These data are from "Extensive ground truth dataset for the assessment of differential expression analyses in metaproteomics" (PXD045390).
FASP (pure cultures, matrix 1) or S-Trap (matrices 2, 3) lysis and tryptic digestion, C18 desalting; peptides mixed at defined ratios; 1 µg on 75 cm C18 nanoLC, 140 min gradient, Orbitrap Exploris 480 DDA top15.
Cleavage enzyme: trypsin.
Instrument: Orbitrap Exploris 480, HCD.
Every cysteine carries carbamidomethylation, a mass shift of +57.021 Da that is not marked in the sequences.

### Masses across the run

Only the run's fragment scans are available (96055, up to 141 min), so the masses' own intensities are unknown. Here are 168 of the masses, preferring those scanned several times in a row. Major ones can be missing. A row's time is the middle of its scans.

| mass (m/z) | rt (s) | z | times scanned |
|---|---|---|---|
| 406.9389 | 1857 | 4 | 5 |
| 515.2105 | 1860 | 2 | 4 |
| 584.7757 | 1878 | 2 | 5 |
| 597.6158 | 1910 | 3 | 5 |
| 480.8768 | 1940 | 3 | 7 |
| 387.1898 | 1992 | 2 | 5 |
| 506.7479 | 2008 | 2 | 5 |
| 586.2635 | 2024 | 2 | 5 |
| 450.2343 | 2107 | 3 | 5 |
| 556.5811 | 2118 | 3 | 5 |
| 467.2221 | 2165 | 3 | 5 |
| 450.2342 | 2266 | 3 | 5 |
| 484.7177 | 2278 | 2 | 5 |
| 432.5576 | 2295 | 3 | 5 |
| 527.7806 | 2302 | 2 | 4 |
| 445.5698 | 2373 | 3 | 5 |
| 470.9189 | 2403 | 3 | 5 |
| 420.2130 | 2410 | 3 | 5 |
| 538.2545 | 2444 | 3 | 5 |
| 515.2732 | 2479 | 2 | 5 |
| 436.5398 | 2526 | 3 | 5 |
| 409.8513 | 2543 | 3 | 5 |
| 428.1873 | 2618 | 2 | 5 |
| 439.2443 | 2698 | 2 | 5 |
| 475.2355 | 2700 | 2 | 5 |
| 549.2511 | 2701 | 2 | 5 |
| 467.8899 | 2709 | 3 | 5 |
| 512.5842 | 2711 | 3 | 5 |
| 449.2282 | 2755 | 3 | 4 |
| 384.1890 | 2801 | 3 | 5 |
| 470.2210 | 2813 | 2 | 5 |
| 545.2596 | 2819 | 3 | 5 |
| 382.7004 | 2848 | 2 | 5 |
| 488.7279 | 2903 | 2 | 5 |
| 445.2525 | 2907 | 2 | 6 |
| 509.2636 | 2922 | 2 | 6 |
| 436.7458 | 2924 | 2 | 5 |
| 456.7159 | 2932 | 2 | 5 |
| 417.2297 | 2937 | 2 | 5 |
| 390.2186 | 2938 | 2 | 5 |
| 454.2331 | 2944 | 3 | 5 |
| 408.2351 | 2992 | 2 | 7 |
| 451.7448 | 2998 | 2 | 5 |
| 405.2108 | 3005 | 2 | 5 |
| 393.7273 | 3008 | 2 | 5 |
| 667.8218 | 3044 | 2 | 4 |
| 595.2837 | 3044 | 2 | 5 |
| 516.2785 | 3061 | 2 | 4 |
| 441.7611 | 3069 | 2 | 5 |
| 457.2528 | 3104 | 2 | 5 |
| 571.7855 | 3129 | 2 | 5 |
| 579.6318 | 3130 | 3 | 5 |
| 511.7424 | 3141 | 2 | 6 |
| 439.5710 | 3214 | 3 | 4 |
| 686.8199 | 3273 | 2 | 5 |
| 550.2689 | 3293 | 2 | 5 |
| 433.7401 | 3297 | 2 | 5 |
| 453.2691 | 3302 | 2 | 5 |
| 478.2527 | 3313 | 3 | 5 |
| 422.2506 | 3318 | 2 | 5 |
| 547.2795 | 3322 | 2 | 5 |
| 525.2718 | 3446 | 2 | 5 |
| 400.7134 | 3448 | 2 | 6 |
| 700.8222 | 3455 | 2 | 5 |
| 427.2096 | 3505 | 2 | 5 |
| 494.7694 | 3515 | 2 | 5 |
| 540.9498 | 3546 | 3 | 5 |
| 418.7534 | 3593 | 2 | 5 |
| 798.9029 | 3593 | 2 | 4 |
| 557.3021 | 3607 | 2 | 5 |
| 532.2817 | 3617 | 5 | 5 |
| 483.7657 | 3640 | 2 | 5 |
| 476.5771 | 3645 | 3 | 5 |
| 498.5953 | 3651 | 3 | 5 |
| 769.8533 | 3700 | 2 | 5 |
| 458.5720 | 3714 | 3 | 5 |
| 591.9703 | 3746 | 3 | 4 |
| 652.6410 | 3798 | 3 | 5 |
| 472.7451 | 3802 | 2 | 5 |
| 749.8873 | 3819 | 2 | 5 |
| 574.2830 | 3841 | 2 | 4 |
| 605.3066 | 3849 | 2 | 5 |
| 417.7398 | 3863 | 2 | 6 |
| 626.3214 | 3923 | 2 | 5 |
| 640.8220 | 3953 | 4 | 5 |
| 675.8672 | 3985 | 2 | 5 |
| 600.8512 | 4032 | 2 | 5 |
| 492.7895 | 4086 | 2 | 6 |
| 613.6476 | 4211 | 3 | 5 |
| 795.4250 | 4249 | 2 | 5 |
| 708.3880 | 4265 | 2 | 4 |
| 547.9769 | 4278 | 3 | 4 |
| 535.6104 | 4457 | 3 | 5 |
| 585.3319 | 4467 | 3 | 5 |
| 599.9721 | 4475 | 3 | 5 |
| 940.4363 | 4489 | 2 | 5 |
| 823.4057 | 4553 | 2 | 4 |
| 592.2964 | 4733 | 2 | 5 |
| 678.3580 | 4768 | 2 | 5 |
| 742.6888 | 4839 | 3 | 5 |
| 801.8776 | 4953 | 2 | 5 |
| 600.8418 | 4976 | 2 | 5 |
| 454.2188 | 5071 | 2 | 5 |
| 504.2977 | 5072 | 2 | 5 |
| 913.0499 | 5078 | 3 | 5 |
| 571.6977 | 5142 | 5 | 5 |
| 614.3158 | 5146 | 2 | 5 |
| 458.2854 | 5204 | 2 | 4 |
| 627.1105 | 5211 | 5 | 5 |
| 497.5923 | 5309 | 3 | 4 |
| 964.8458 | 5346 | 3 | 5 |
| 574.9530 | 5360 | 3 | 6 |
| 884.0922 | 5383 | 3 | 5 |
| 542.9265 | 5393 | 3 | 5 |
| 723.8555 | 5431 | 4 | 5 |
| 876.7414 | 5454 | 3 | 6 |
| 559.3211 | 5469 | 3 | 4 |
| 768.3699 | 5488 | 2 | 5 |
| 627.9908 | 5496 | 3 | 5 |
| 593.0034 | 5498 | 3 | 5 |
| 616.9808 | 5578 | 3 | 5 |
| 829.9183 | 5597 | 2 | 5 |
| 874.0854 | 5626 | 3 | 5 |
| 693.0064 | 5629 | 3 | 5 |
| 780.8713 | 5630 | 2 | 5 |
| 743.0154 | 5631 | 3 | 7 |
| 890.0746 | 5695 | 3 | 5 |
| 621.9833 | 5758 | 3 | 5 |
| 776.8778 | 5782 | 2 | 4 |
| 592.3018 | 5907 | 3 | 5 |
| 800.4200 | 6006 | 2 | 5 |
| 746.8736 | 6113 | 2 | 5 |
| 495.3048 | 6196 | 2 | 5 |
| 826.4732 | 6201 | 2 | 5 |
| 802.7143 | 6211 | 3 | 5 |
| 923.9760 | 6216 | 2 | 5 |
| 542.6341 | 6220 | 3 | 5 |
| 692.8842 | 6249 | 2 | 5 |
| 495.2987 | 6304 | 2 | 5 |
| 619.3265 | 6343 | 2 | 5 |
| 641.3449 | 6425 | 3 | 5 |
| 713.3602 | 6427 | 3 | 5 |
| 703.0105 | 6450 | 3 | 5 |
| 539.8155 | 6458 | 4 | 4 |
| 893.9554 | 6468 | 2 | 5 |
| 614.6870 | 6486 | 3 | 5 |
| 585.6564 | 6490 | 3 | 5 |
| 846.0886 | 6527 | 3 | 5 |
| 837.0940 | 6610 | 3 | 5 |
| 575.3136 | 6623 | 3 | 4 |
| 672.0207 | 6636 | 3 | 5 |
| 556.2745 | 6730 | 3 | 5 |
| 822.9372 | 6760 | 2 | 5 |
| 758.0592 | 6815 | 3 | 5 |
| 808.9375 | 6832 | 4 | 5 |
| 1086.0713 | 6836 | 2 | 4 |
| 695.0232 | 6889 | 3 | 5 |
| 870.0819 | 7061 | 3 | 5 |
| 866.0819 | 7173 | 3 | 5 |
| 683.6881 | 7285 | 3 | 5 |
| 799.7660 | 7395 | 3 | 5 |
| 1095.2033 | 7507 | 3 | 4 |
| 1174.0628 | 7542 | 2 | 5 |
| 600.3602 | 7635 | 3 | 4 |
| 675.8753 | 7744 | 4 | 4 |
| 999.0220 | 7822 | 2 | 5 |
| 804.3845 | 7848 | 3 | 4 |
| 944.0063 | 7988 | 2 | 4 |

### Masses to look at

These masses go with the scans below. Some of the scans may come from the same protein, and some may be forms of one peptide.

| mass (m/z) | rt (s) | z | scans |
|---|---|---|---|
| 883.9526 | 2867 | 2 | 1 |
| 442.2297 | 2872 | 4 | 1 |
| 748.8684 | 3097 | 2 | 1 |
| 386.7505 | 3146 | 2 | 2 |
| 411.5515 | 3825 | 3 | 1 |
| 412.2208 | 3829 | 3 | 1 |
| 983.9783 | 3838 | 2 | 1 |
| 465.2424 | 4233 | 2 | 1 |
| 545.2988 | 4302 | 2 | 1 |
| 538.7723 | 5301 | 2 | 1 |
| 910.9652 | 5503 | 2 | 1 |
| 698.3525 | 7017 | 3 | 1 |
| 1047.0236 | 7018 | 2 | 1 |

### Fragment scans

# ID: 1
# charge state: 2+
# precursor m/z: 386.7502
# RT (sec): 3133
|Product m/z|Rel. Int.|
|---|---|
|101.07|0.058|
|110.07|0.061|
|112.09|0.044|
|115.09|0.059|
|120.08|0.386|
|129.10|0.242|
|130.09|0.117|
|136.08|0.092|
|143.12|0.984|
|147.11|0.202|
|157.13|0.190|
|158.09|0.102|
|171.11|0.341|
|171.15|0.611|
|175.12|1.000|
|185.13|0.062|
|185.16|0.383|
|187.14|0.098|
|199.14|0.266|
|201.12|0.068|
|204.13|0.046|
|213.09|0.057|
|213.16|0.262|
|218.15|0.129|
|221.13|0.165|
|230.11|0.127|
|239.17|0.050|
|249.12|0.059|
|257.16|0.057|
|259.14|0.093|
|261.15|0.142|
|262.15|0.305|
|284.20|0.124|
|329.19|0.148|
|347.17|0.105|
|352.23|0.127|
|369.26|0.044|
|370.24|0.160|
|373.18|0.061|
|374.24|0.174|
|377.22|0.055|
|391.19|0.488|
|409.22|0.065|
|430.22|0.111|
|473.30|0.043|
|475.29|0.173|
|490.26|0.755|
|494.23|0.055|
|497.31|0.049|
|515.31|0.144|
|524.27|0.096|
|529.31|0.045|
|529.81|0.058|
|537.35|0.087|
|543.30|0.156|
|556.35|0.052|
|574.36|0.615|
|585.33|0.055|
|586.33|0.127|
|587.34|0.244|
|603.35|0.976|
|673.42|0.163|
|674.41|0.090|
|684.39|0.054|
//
Proposed sequence: VVVTLGGK
Estimated confidence: high
Alternatives: -
From: DUF427 domain-containing protein (RL3393, Q1MDU6, Rhizobium johnstonii)
Peaks accounted for: {"y1-H2O": 129.10, "y1-NH3": 130.09, "y1": 147.11, "a2": 171.15, "b2": 199.14, "y2": 204.13, "y3": 261.15, "y4": 374.24, "y5": 475.29, "y6": 574.36, "y7": 673.42}

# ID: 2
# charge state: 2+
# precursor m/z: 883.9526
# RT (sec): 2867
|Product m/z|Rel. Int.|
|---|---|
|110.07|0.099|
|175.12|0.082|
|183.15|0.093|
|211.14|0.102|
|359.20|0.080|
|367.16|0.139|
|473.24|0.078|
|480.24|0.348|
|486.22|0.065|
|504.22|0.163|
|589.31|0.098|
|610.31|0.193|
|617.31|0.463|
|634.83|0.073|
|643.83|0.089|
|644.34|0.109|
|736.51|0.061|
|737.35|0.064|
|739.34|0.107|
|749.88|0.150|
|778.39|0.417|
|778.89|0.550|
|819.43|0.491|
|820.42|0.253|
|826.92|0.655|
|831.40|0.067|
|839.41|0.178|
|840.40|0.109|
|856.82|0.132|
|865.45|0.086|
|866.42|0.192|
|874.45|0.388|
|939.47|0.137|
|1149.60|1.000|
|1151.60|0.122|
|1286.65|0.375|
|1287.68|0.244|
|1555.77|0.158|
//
Proposed sequence: IPGPDHPITVEHNPSR isolated at M+1
Estimated confidence: high
Alternatives: -
From: DUF427 domain-containing protein (RL3393, Q1MDU6, Rhizobium johnstonii)
Peaks accounted for: {"imm(H)": 110.07, "y1": 175.12, "a2": 183.15, "b2": 211.14, "y3": 359.20, "internal PGPD": 367.16, "y4": 473.24, "b5": 480.24, "internal PGPDH": 504.22, "a6": 589.31, "y5": 610.31, "b6": 617.31, "y11-H2O++": 634.83, "y11++": 643.83, "y11++ isotope": 644.34, "y6": 739.34, "y13++": 749.88, "y14++": 778.39, "y14++ isotope": 778.89, "y7-H2O": 820.42, "y15++": 826.92, "precursor-H2O++": 874.45, "y8": 939.47, "y10": 1149.60, "y11": 1286.65, "y14": 1555.77}

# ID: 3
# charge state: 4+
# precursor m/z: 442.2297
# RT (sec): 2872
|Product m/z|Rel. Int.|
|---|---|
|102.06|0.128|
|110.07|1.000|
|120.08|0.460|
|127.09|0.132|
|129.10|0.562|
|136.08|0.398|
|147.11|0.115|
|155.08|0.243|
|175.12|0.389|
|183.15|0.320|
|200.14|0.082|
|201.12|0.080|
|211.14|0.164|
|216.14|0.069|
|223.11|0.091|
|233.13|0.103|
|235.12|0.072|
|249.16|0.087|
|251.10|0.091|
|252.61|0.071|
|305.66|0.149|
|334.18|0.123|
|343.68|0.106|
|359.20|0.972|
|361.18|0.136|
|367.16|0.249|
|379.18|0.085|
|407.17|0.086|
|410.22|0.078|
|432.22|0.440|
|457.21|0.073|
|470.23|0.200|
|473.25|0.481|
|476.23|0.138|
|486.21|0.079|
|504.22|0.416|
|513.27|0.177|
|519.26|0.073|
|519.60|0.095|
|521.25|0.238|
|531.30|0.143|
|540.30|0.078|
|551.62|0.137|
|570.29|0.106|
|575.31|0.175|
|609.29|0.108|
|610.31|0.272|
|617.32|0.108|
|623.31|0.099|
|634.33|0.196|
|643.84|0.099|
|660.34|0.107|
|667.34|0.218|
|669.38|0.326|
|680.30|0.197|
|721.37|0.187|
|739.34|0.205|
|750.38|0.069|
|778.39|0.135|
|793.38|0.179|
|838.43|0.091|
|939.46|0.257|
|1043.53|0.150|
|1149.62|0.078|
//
Proposed sequence: IPGPDHPITVEHNPSR
Estimated confidence: high
Alternatives: -
From: DUF427 domain-containing protein (RL3393, Q1MDU6, Rhizobium johnstonii)
Peaks accounted for: {"imm(E)": 102.06, "imm(H)": 110.07, "internal PG-CO": 127.09, "internal PG": 155.08, "y1": 175.12, "a2": 183.15, "internal TV": 201.12, "b2": 211.14, "internal HP": 235.12, "y5++": 305.66, "y3": 359.20, "internal PGPD": 367.16, "y8++": 470.23, "y4": 473.25, "internal PGPDH": 504.22, "y14+++": 519.26, "y14+++ isotope": 519.60, "internal PITVE": 540.30, "y15+++": 551.62, "y10++": 575.31, "y5": 610.31, "b6": 617.32, "y11++": 643.84, "y6": 739.34, "y14++": 778.39, "y7": 838.43, "y8": 939.46}
Likely also present: KTDPAFPPNPDK, charge 3, m/z 442.89; its peaks: y1 147.11, b5 513.27, y5 570.29, b6 660.34, y6 667.34

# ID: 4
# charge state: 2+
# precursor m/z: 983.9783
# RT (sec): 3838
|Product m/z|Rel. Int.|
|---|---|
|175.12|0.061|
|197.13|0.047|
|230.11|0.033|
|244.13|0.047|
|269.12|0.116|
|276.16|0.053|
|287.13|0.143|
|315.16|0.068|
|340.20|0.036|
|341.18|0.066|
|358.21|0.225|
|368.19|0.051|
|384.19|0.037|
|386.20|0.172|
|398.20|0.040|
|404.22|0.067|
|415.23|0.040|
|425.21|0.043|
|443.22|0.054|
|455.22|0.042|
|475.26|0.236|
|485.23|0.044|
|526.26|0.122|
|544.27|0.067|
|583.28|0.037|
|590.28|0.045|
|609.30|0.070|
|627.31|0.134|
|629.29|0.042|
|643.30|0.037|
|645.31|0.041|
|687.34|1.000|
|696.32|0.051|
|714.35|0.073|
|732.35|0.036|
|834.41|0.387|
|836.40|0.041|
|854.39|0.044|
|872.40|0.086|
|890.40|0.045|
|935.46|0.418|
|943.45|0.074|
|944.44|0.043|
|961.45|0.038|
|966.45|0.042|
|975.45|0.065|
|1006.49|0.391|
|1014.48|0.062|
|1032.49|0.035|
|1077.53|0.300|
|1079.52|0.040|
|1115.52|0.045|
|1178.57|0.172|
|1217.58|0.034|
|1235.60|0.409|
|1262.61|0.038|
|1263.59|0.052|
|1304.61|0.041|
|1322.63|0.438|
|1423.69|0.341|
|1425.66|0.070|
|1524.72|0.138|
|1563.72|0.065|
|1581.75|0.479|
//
Proposed sequence: AASGVGTTSGTAATFPDAQTR
Estimated confidence: high
Alternatives: -
From: Substrate-binding component of ABC transporter (pRL120142, Q1M4W3, Rhizobium johnstonii)
Peaks accounted for: {"y1": 175.12, "b3": 230.11, "internal SGV": 244.13, "b4-H2O": 269.12, "y2": 276.16, "b4": 287.13, "internal ASGV": 315.16, "a5": 358.21, "b5-H2O": 368.19, "b5": 386.20, "y3": 404.22, "a6": 415.23, "b6-H2O": 425.21, "b6": 443.22, "y4": 475.26, "b7-H2O": 526.26, "b7": 544.27, "y5": 590.28, "y12-H2O++": 609.30, "b8-H2O": 627.31, "b8": 645.31, "y6": 687.34, "b9-H2O": 714.35, "b9": 732.35, "y7": 834.41, "b11-H2O": 872.40, "b11": 890.40, "y8": 935.46, "b12-H2O": 943.45, "b12": 961.45, "precursor-NH3++": 975.45, "y9": 1006.49, "b13-H2O": 1014.48, "b13": 1032.49, "y10": 1077.53, "b14-H2O": 1115.52, "y11": 1178.57, "y12-H2O": 1217.58, "y12": 1235.60, "b15-H2O": 1262.61, "y13-H2O": 1304.61, "y13": 1322.63, "y14": 1423.69, "y15": 1524.72, "b18": 1563.72, "y16": 1581.75}

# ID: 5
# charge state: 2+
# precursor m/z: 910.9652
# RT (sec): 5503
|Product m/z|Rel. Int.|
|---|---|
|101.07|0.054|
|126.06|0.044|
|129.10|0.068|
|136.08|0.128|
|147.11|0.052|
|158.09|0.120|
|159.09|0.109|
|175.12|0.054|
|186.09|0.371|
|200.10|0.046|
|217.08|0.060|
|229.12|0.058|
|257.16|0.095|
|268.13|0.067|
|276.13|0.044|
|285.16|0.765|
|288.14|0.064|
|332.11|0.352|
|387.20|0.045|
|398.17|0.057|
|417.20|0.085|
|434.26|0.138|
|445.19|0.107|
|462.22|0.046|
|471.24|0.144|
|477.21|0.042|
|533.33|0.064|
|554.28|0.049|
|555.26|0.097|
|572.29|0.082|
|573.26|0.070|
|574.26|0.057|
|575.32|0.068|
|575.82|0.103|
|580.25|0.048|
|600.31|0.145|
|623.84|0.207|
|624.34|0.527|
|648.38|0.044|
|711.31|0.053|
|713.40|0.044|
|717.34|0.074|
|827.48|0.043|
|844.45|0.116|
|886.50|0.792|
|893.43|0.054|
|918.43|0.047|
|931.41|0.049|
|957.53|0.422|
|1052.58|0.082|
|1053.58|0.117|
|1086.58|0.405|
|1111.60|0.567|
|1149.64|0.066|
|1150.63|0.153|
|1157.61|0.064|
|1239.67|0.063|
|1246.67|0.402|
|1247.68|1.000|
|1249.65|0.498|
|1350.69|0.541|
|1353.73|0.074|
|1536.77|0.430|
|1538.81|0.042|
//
Proposed sequence: NAVWTYEAPNAAVSSIK
Estimated confidence: high
Alternatives: -
From: DUF427 domain-containing protein (RL3393, Q1MDU6, Rhizobium johnstonii)
Peaks accounted for: {"y1-H2O": 129.10, "imm(Y)": 136.08, "y1": 147.11, "a2": 158.09, "imm(W)": 159.09, "b2": 186.09, "a3": 257.16, "b3-NH3": 268.13, "b3": 285.16, "internal WT": 288.14, "internal VWT": 387.20, "y4": 434.26, "b4": 471.24, "y5": 533.33, "b5-H2O": 554.28, "b5-NH3": 555.26, "b5": 572.29, "b6-H2O": 717.34, "y9": 886.50, "y10": 957.53, "y11": 1086.58, "y12": 1249.65, "y13": 1350.69, "y14": 1536.77}
Likely also present: SEDLQPPPEIIPEAQR, charge 2, m/z 909.97; its peaks: y1 175.12, b2 217.08, b3 332.11, b4 445.19, y5 600.31, y9 1052.58, y11 1246.67

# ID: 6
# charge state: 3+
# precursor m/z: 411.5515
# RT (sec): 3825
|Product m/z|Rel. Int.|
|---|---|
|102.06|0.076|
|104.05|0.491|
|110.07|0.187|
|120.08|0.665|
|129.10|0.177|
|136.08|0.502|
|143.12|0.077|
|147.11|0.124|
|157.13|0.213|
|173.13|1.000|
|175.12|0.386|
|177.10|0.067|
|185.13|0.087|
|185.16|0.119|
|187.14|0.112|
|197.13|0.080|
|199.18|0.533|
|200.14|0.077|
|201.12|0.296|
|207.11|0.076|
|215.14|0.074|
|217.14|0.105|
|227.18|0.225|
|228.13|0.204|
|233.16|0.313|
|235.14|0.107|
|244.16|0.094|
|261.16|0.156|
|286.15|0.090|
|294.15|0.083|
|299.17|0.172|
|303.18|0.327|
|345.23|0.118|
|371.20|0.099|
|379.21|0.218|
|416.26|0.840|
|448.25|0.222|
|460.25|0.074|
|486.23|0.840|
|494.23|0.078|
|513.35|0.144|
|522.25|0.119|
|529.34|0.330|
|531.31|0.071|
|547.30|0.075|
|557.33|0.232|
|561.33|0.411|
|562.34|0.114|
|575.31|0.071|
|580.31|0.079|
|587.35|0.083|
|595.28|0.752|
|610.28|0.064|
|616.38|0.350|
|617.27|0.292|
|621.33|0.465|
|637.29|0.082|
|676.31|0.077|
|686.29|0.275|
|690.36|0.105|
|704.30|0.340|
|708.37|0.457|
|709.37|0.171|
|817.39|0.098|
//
Proposed sequence: RDVDMSLLQR
Estimated confidence: high
Alternatives: -
From: DUF427 domain-containing protein (RL3393, Q1MDU6, Rhizobium johnstonii)
Peaks accounted for: {"imm(M)": 104.05, "y1": 175.12, "b3-H2O++": 177.10, "y2-NH3": 286.15, "y2": 303.18, "b3": 371.20, "y3": 416.26, "b4": 486.23, "y4": 529.34, "y5": 616.38, "b5": 617.27, "a6": 676.31, "b6-H2O": 686.29, "b6": 704.30, "b7": 817.39}

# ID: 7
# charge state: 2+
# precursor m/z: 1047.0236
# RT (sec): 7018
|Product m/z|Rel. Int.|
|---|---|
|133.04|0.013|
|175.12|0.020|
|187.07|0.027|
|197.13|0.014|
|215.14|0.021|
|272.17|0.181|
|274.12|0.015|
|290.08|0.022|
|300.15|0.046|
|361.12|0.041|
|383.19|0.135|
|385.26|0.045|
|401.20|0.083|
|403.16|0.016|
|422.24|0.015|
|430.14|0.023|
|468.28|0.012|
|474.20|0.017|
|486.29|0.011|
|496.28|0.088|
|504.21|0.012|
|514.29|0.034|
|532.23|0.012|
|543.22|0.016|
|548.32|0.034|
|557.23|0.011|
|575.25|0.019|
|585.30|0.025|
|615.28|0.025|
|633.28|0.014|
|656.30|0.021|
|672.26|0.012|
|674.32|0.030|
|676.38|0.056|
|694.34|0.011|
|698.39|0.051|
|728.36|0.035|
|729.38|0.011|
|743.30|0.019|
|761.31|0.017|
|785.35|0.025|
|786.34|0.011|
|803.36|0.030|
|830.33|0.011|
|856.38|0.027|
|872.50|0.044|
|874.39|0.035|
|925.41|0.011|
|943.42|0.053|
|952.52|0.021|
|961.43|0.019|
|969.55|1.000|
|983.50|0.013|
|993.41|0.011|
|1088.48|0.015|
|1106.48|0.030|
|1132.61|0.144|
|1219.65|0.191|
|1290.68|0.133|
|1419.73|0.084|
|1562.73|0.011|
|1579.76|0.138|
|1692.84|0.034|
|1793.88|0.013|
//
Proposed sequence: DALTLCEASYPPVQYIPR
Estimated confidence: high
Alternatives: -
From: DUF427 domain-containing protein (RL3393, Q1MDU6, Rhizobium johnstonii)
Peaks accounted for: {"imm(C(cam))": 133.04, "y1": 175.12, "b2": 187.07, "internal PV": 197.13, "internal LT": 215.14, "y2": 272.17, "internal LC": 274.12, "internal CE": 290.08, "b3": 300.15, "internal CEA": 361.12, "b4-H2O": 383.19, "y3": 385.26, "b4": 401.20, "internal LCE": 403.16, "internal PPVQ": 422.24, "internal LCEA": 474.20, "a5": 486.29, "b5-H2O": 496.28, "internal TLCE": 504.21, "b5": 514.29, "y4": 548.32, "internal PPVQY": 585.30, "b6-H2O": 656.30, "b6": 674.32, "y5": 676.38, "internal PPVQYI": 698.39, "b7-H2O": 785.35, "b7": 803.36, "b8-H2O": 856.38, "y7": 872.50, "b8": 874.39, "b9-H2O": 943.42, "y8-NH3": 952.52, "b9": 961.43, "y8": 969.55, "b10-H2O": 1106.48, "y9": 1132.61, "y10": 1219.65, "y11": 1290.68, "y12": 1419.73, "y13-NH3": 1562.73, "y13": 1579.76, "y14": 1692.84, "y15": 1793.88}

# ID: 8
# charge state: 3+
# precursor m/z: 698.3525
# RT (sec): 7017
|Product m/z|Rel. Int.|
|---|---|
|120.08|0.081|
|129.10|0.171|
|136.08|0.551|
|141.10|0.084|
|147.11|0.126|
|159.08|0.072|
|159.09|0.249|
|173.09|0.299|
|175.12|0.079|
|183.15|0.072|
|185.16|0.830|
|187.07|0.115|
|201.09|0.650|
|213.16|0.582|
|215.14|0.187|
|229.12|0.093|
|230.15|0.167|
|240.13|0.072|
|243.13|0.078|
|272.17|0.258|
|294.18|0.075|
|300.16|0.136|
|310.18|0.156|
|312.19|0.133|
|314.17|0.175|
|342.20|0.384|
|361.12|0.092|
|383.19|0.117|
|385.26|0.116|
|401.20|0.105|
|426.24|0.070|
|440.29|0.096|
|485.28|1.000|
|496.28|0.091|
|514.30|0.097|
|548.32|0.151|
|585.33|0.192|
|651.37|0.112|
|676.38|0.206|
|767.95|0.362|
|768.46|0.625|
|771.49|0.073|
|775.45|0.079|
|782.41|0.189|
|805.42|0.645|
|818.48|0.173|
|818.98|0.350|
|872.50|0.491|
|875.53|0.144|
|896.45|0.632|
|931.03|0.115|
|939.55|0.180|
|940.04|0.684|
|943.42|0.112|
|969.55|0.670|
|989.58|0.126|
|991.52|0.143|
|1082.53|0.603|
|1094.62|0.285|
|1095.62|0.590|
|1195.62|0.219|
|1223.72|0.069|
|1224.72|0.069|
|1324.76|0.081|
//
The same neutral mass as scan 7, in a different charge state and at about the same time. Shared peaks include that scan's b4, y1, y2, y3, y4, y5, y7 and y8.
Proposed sequence: DALTLCEASYPPVQYIPR
Estimated confidence: high
Alternatives: -
From: DUF427 domain-containing protein (RL3393, Q1MDU6, Rhizobium johnstonii)
Peaks accounted for: {"imm(Y)": 136.08, "a2": 159.08, "y1": 175.12, "b2": 187.07, "y2": 272.17, "internal PPV": 294.18, "internal CEA": 361.12, "b4-H2O": 383.19, "y3": 385.26, "b4": 401.20, "y8++": 485.28, "b5-H2O": 496.28, "y4": 548.32, "y5": 676.38, "y6": 775.45, "y7": 872.50, "b9-H2O": 943.42, "y8": 969.55}
Likely also present: IVEITPLTKPADIIAEIPR, charge 3, m/z 697.08; its peaks: b2 213.16, b3 342.20, y4 514.30, y5 585.33, y10 1094.62

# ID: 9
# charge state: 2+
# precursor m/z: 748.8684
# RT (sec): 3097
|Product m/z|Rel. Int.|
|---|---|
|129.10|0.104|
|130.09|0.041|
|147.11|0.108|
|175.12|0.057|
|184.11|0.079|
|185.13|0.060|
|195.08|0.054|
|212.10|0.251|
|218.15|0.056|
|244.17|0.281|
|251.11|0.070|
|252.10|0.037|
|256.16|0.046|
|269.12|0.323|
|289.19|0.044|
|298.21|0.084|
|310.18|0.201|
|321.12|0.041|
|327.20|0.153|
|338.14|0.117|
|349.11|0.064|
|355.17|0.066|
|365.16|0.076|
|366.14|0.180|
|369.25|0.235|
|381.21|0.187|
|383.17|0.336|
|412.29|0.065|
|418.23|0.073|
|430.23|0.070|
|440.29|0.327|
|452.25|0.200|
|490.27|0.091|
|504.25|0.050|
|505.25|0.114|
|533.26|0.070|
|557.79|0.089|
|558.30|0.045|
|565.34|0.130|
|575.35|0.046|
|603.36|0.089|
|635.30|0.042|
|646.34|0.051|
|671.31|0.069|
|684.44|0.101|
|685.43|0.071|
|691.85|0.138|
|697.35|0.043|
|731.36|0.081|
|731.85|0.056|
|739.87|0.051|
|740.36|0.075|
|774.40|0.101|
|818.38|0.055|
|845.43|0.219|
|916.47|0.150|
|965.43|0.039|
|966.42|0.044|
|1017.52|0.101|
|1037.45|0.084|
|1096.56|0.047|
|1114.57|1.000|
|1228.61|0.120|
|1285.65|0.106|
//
Proposed sequence: NPGNPTAAQIDEAAK
Estimated confidence: high
Alternatives: -
From: Substrate-binding component of ABC transporter (pRL120142, Q1M4W3, Rhizobium johnstonii)
Peaks accounted for: {"y1-H2O": 129.10, "y1-NH3": 130.09, "y1": 147.11, "a2": 184.11, "b2-NH3": 195.08, "b2": 212.10, "y2": 218.15, "b3-H2O": 251.11, "b3-NH3": 252.10, "b3": 269.12, "y3": 289.19, "a4": 355.17, "b4-H2O": 365.16, "b4-NH3": 366.14, "b4": 383.17, "y4": 418.23, "y5": 533.26, "y11++": 557.79, "y6": 646.34, "y14++": 691.85, "precursor-H2O++": 739.87, "precursor-NH3++": 740.36, "y7": 774.40, "y8": 845.43, "y9": 916.47, "y10": 1017.52, "y11-H2O": 1096.56, "y11": 1114.57, "y12": 1228.61, "y13": 1285.65}

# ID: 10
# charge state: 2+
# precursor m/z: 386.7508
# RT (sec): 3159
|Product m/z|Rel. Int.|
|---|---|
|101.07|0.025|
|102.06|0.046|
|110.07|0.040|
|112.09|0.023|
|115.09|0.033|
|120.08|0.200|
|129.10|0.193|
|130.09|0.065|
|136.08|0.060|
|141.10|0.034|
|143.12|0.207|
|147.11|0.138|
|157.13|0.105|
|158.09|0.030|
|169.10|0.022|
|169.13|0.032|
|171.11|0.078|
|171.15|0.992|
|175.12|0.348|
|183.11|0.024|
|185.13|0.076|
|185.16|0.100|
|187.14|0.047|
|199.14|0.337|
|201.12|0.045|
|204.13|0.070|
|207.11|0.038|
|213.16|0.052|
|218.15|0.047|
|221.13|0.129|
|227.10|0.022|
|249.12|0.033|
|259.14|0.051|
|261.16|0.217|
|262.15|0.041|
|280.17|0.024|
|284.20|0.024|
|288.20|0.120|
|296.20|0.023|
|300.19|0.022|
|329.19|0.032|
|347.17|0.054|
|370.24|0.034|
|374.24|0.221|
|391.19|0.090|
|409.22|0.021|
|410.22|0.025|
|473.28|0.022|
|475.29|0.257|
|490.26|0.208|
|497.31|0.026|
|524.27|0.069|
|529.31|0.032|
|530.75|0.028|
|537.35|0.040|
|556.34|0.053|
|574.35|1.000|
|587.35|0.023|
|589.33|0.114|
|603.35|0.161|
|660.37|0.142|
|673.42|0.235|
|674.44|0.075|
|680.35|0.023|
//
The same precursor as scan 1 and at about the same time. Shared peaks include scan 1's b2, y1, y2, y3, y4, y5, y6 and y7.
Proposed sequence: VVVTLGGK
Estimated confidence: high
Alternatives: -
From: DUF427 domain-containing protein (RL3393, Q1MDU6, Rhizobium johnstonii)
Peaks accounted for: {"y1-H2O": 129.10, "y1-NH3": 130.09, "internal LG-CO": 143.12, "y1": 147.11, "internal LG": 171.11, "a2": 171.15, "internal VT-H2O": 183.11, "b2": 199.14, "internal VT": 201.12, "y2": 204.13, "y3": 261.16, "internal VVT": 300.19, "y4": 374.24, "y5": 475.29, "y6-H2O": 556.34, "y6": 574.35, "y7": 673.42}
Likely also present: IAVSDIR, charge 2, m/z 387.23; its peaks: y1 175.12, b2 185.13, b3 284.20, y2 288.20, y4 490.26, y5 589.33, y6 660.37

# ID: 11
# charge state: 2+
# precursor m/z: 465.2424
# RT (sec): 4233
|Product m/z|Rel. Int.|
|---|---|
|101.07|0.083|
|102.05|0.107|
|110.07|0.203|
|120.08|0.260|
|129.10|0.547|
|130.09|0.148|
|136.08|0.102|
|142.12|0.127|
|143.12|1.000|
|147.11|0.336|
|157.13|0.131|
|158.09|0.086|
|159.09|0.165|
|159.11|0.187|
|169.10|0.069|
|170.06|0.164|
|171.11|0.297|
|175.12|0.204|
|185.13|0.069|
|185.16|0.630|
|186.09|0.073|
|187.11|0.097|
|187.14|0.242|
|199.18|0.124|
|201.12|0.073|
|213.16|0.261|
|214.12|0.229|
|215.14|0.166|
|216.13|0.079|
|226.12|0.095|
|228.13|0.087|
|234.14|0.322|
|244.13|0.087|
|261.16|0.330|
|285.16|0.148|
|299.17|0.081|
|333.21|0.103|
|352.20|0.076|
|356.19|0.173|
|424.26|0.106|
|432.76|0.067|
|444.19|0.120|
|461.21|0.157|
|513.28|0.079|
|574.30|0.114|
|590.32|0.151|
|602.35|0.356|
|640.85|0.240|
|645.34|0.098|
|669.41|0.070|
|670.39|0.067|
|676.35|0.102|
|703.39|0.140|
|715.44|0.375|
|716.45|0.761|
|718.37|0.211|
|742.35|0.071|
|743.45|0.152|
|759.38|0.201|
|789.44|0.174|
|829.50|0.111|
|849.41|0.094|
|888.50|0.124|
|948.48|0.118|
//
Proposed sequence: GINADVNAR
Estimated confidence: low
Alternatives: -
From: Uncharacterized protein (ELH90_12005, A0A7M3DUD1, Rhizobium leguminosarum), if the peptide is right
Peaks accounted for: {"a2": 143.12, "y1-NH3": 158.09, "b2": 171.11, "y1": 175.12, "b3": 285.16, "b4": 356.19, "y5": 574.30, "y6": 645.34, "y7-NH3": 742.35, "y7": 759.38}
Likely also present: LTGPHVLDEVVSK, charge 3, m/z 465.26; its peaks: y1 147.11, b2 215.14, y2 234.14, y3 333.21, y6 676.35, y7 789.44, y8 888.50

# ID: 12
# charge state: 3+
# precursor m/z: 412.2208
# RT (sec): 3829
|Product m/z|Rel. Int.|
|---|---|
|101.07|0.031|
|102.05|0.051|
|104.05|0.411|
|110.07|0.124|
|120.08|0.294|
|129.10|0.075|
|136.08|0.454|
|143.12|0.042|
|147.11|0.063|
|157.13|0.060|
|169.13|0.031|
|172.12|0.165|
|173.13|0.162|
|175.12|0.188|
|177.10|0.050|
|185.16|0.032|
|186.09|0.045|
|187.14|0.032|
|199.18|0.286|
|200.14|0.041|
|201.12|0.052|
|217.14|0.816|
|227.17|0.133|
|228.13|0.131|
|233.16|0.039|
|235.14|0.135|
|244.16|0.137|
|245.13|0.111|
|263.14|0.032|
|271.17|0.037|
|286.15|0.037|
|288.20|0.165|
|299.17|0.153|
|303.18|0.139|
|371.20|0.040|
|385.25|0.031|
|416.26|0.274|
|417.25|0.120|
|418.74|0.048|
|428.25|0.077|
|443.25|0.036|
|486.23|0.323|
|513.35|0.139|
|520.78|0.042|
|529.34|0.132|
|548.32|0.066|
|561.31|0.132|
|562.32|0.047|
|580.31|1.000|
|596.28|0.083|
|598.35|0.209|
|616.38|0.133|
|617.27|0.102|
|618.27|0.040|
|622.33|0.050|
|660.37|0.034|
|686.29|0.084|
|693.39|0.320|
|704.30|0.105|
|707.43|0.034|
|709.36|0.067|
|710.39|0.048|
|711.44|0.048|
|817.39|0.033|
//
Proposed sequence: RDVDMSLLQR isolated at M+2
Estimated confidence: high
Alternatives: -
From: DUF427 domain-containing protein (RL3393, Q1MDU6, Rhizobium johnstonii)
Peaks accounted for: {"imm(Q)": 101.07, "imm(M)": 104.05, "y1": 175.12, "b3-H2O++": 177.10, "y2-NH3": 286.15, "y2": 303.18, "b3": 371.20, "y3": 416.26, "b4": 486.23, "y4": 529.34, "y5": 616.38, "b5": 617.27, "b6-H2O": 686.29, "b6": 704.30, "b7": 817.39}

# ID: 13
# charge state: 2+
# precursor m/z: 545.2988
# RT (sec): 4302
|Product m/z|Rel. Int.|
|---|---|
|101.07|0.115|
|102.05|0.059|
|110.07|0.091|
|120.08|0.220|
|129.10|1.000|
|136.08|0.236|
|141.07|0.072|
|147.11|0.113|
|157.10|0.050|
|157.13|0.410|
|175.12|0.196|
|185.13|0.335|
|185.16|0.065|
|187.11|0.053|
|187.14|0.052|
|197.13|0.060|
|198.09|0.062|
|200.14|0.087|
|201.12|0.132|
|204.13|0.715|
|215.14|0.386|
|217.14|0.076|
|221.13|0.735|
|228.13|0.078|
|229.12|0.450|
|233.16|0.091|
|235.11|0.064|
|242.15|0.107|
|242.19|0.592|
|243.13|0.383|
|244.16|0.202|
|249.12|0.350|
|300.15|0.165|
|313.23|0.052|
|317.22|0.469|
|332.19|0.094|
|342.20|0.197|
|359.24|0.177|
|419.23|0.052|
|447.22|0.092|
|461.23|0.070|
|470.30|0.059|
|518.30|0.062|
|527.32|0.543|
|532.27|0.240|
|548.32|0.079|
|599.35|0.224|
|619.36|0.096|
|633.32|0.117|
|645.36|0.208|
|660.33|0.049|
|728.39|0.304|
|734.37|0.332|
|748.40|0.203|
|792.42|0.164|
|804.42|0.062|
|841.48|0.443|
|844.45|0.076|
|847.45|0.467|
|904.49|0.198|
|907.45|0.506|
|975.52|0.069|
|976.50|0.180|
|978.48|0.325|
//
Proposed sequence: TFLEGGQLPK
Estimated confidence: medium
Alternatives: -
From: Transmembrane permease component of ABC transporter (RL0198, Q1MMW5, Rhizobium johnstonii), if the peptide is right
Peaks accounted for: {"imm(Q)": 101.07, "imm(E)": 102.05, "imm(F)": 120.08, "y1-H2O": 129.10, "y1": 147.11, "a2": 221.13, "y2": 244.16, "b2": 249.12, "y6": 599.35, "y7": 728.39, "y8": 841.48}
Likely also present: IADFLAEQGK, charge 2, m/z 546.29; its peaks: b2 185.13, y2 204.13, b3 300.15, y3 332.19, b4 447.22, y4 461.23, y5 532.27, y6 645.36, y7 792.42, y8 907.45, y9 978.48

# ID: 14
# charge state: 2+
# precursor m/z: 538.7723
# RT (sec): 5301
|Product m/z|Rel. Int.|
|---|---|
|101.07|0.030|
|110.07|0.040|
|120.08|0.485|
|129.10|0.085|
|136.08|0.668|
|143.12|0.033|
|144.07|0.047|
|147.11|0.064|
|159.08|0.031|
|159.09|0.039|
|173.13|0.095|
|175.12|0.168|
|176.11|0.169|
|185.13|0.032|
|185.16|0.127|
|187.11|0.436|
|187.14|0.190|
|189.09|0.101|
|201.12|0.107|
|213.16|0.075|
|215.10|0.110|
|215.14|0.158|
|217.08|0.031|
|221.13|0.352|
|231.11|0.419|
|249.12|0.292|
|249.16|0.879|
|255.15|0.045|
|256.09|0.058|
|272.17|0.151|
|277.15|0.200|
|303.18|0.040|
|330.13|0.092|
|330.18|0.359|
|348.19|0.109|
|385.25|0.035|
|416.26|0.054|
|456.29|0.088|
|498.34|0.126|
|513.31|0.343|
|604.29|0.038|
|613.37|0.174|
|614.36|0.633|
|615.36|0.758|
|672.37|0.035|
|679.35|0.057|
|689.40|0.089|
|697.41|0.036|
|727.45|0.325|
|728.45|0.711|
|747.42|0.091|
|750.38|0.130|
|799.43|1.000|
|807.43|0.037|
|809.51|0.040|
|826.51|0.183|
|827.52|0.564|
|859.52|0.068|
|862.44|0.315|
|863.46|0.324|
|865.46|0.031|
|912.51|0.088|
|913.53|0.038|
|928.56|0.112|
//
Compared with scan 6, the neutral mass is about 156.10 Da lighter. Recurring here: scan 6's y1, y2 and y3. Shifted by that mass: that scan's b3 to 215.10 (b2 here), b4 to 330.13 (b3 here).
Proposed sequence: DVDMSLLQR
Estimated confidence: fairly high
Alternatives: -
From: DUF427 domain-containing protein (RL3393, Q1MDU6, Rhizobium johnstonii)
Peaks accounted for: {"imm(Q)": 101.07, "y1": 175.12, "a2": 187.11, "b2": 215.10, "y2": 303.18, "b3": 330.13, "y3": 416.26, "y6": 747.42, "y7": 862.44}
Likely also present: FTVLTGPLAR, charge 2, m/z 537.82; its peaks: b2 249.12, b3 348.19, y4 456.29, y5 513.31, y6 614.36, y7 727.45, y8 826.51

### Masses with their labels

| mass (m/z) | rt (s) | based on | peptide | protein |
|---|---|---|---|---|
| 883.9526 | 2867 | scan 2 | IPGPDHPITVEHNPSR isolated at M+1 | DUF427 domain-containing protein (Q1MDU6) |
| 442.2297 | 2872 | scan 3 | IPGPDHPITVEHNPSR | DUF427 domain-containing protein (Q1MDU6) |
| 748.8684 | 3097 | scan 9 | NPGNPTAAQIDEAAK | Substrate-binding component of ABC transporter (Q1M4W3) |
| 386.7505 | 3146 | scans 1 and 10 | VVVTLGGK | DUF427 domain-containing protein (Q1MDU6) |
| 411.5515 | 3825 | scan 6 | RDVDMSLLQR | DUF427 domain-containing protein (Q1MDU6) |
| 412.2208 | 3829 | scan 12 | RDVDMSLLQR isolated at M+2 | DUF427 domain-containing protein (Q1MDU6) |
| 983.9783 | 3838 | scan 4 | AASGVGTTSGTAATFPDAQTR | Substrate-binding component of ABC transporter (Q1M4W3) |
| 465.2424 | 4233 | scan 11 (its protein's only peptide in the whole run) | GINADVNAR (uncertain) | Uncharacterized protein (A0A7M3DUD1), if the peptide is right (rests on one peptide) |
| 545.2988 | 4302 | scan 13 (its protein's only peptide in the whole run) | TFLEGGQLPK (uncertain) | Transmembrane permease component of ABC transporter (Q1MMW5), if the peptide is right (rests on one peptide) |
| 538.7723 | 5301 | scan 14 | DVDMSLLQR | DUF427 domain-containing protein (Q1MDU6) |
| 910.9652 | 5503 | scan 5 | NAVWTYEAPNAAVSSIK | DUF427 domain-containing protein (Q1MDU6) |
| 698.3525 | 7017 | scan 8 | DALTLCEASYPPVQYIPR | DUF427 domain-containing protein (Q1MDU6) |
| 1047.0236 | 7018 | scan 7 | DALTLCEASYPPVQYIPR | DUF427 domain-containing protein (Q1MDU6) |

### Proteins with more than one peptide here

- Scans 1, 2, 3, 5, 6, 7, 8, 10, 12 and 14: 6 peptides of DUF427 domain-containing protein (RL3393, Q1MDU6, Rhizobium johnstonii). These scans cover residues 8-31, 38-65 and 92-108 of its 132 residues.
- Scans 4 and 9: 2 peptides of Substrate-binding component of ABC transporter (pRL120142, Q1M4W3, Rhizobium johnstonii). These scans cover residues 67-87 and 224-238 of its 411 residues.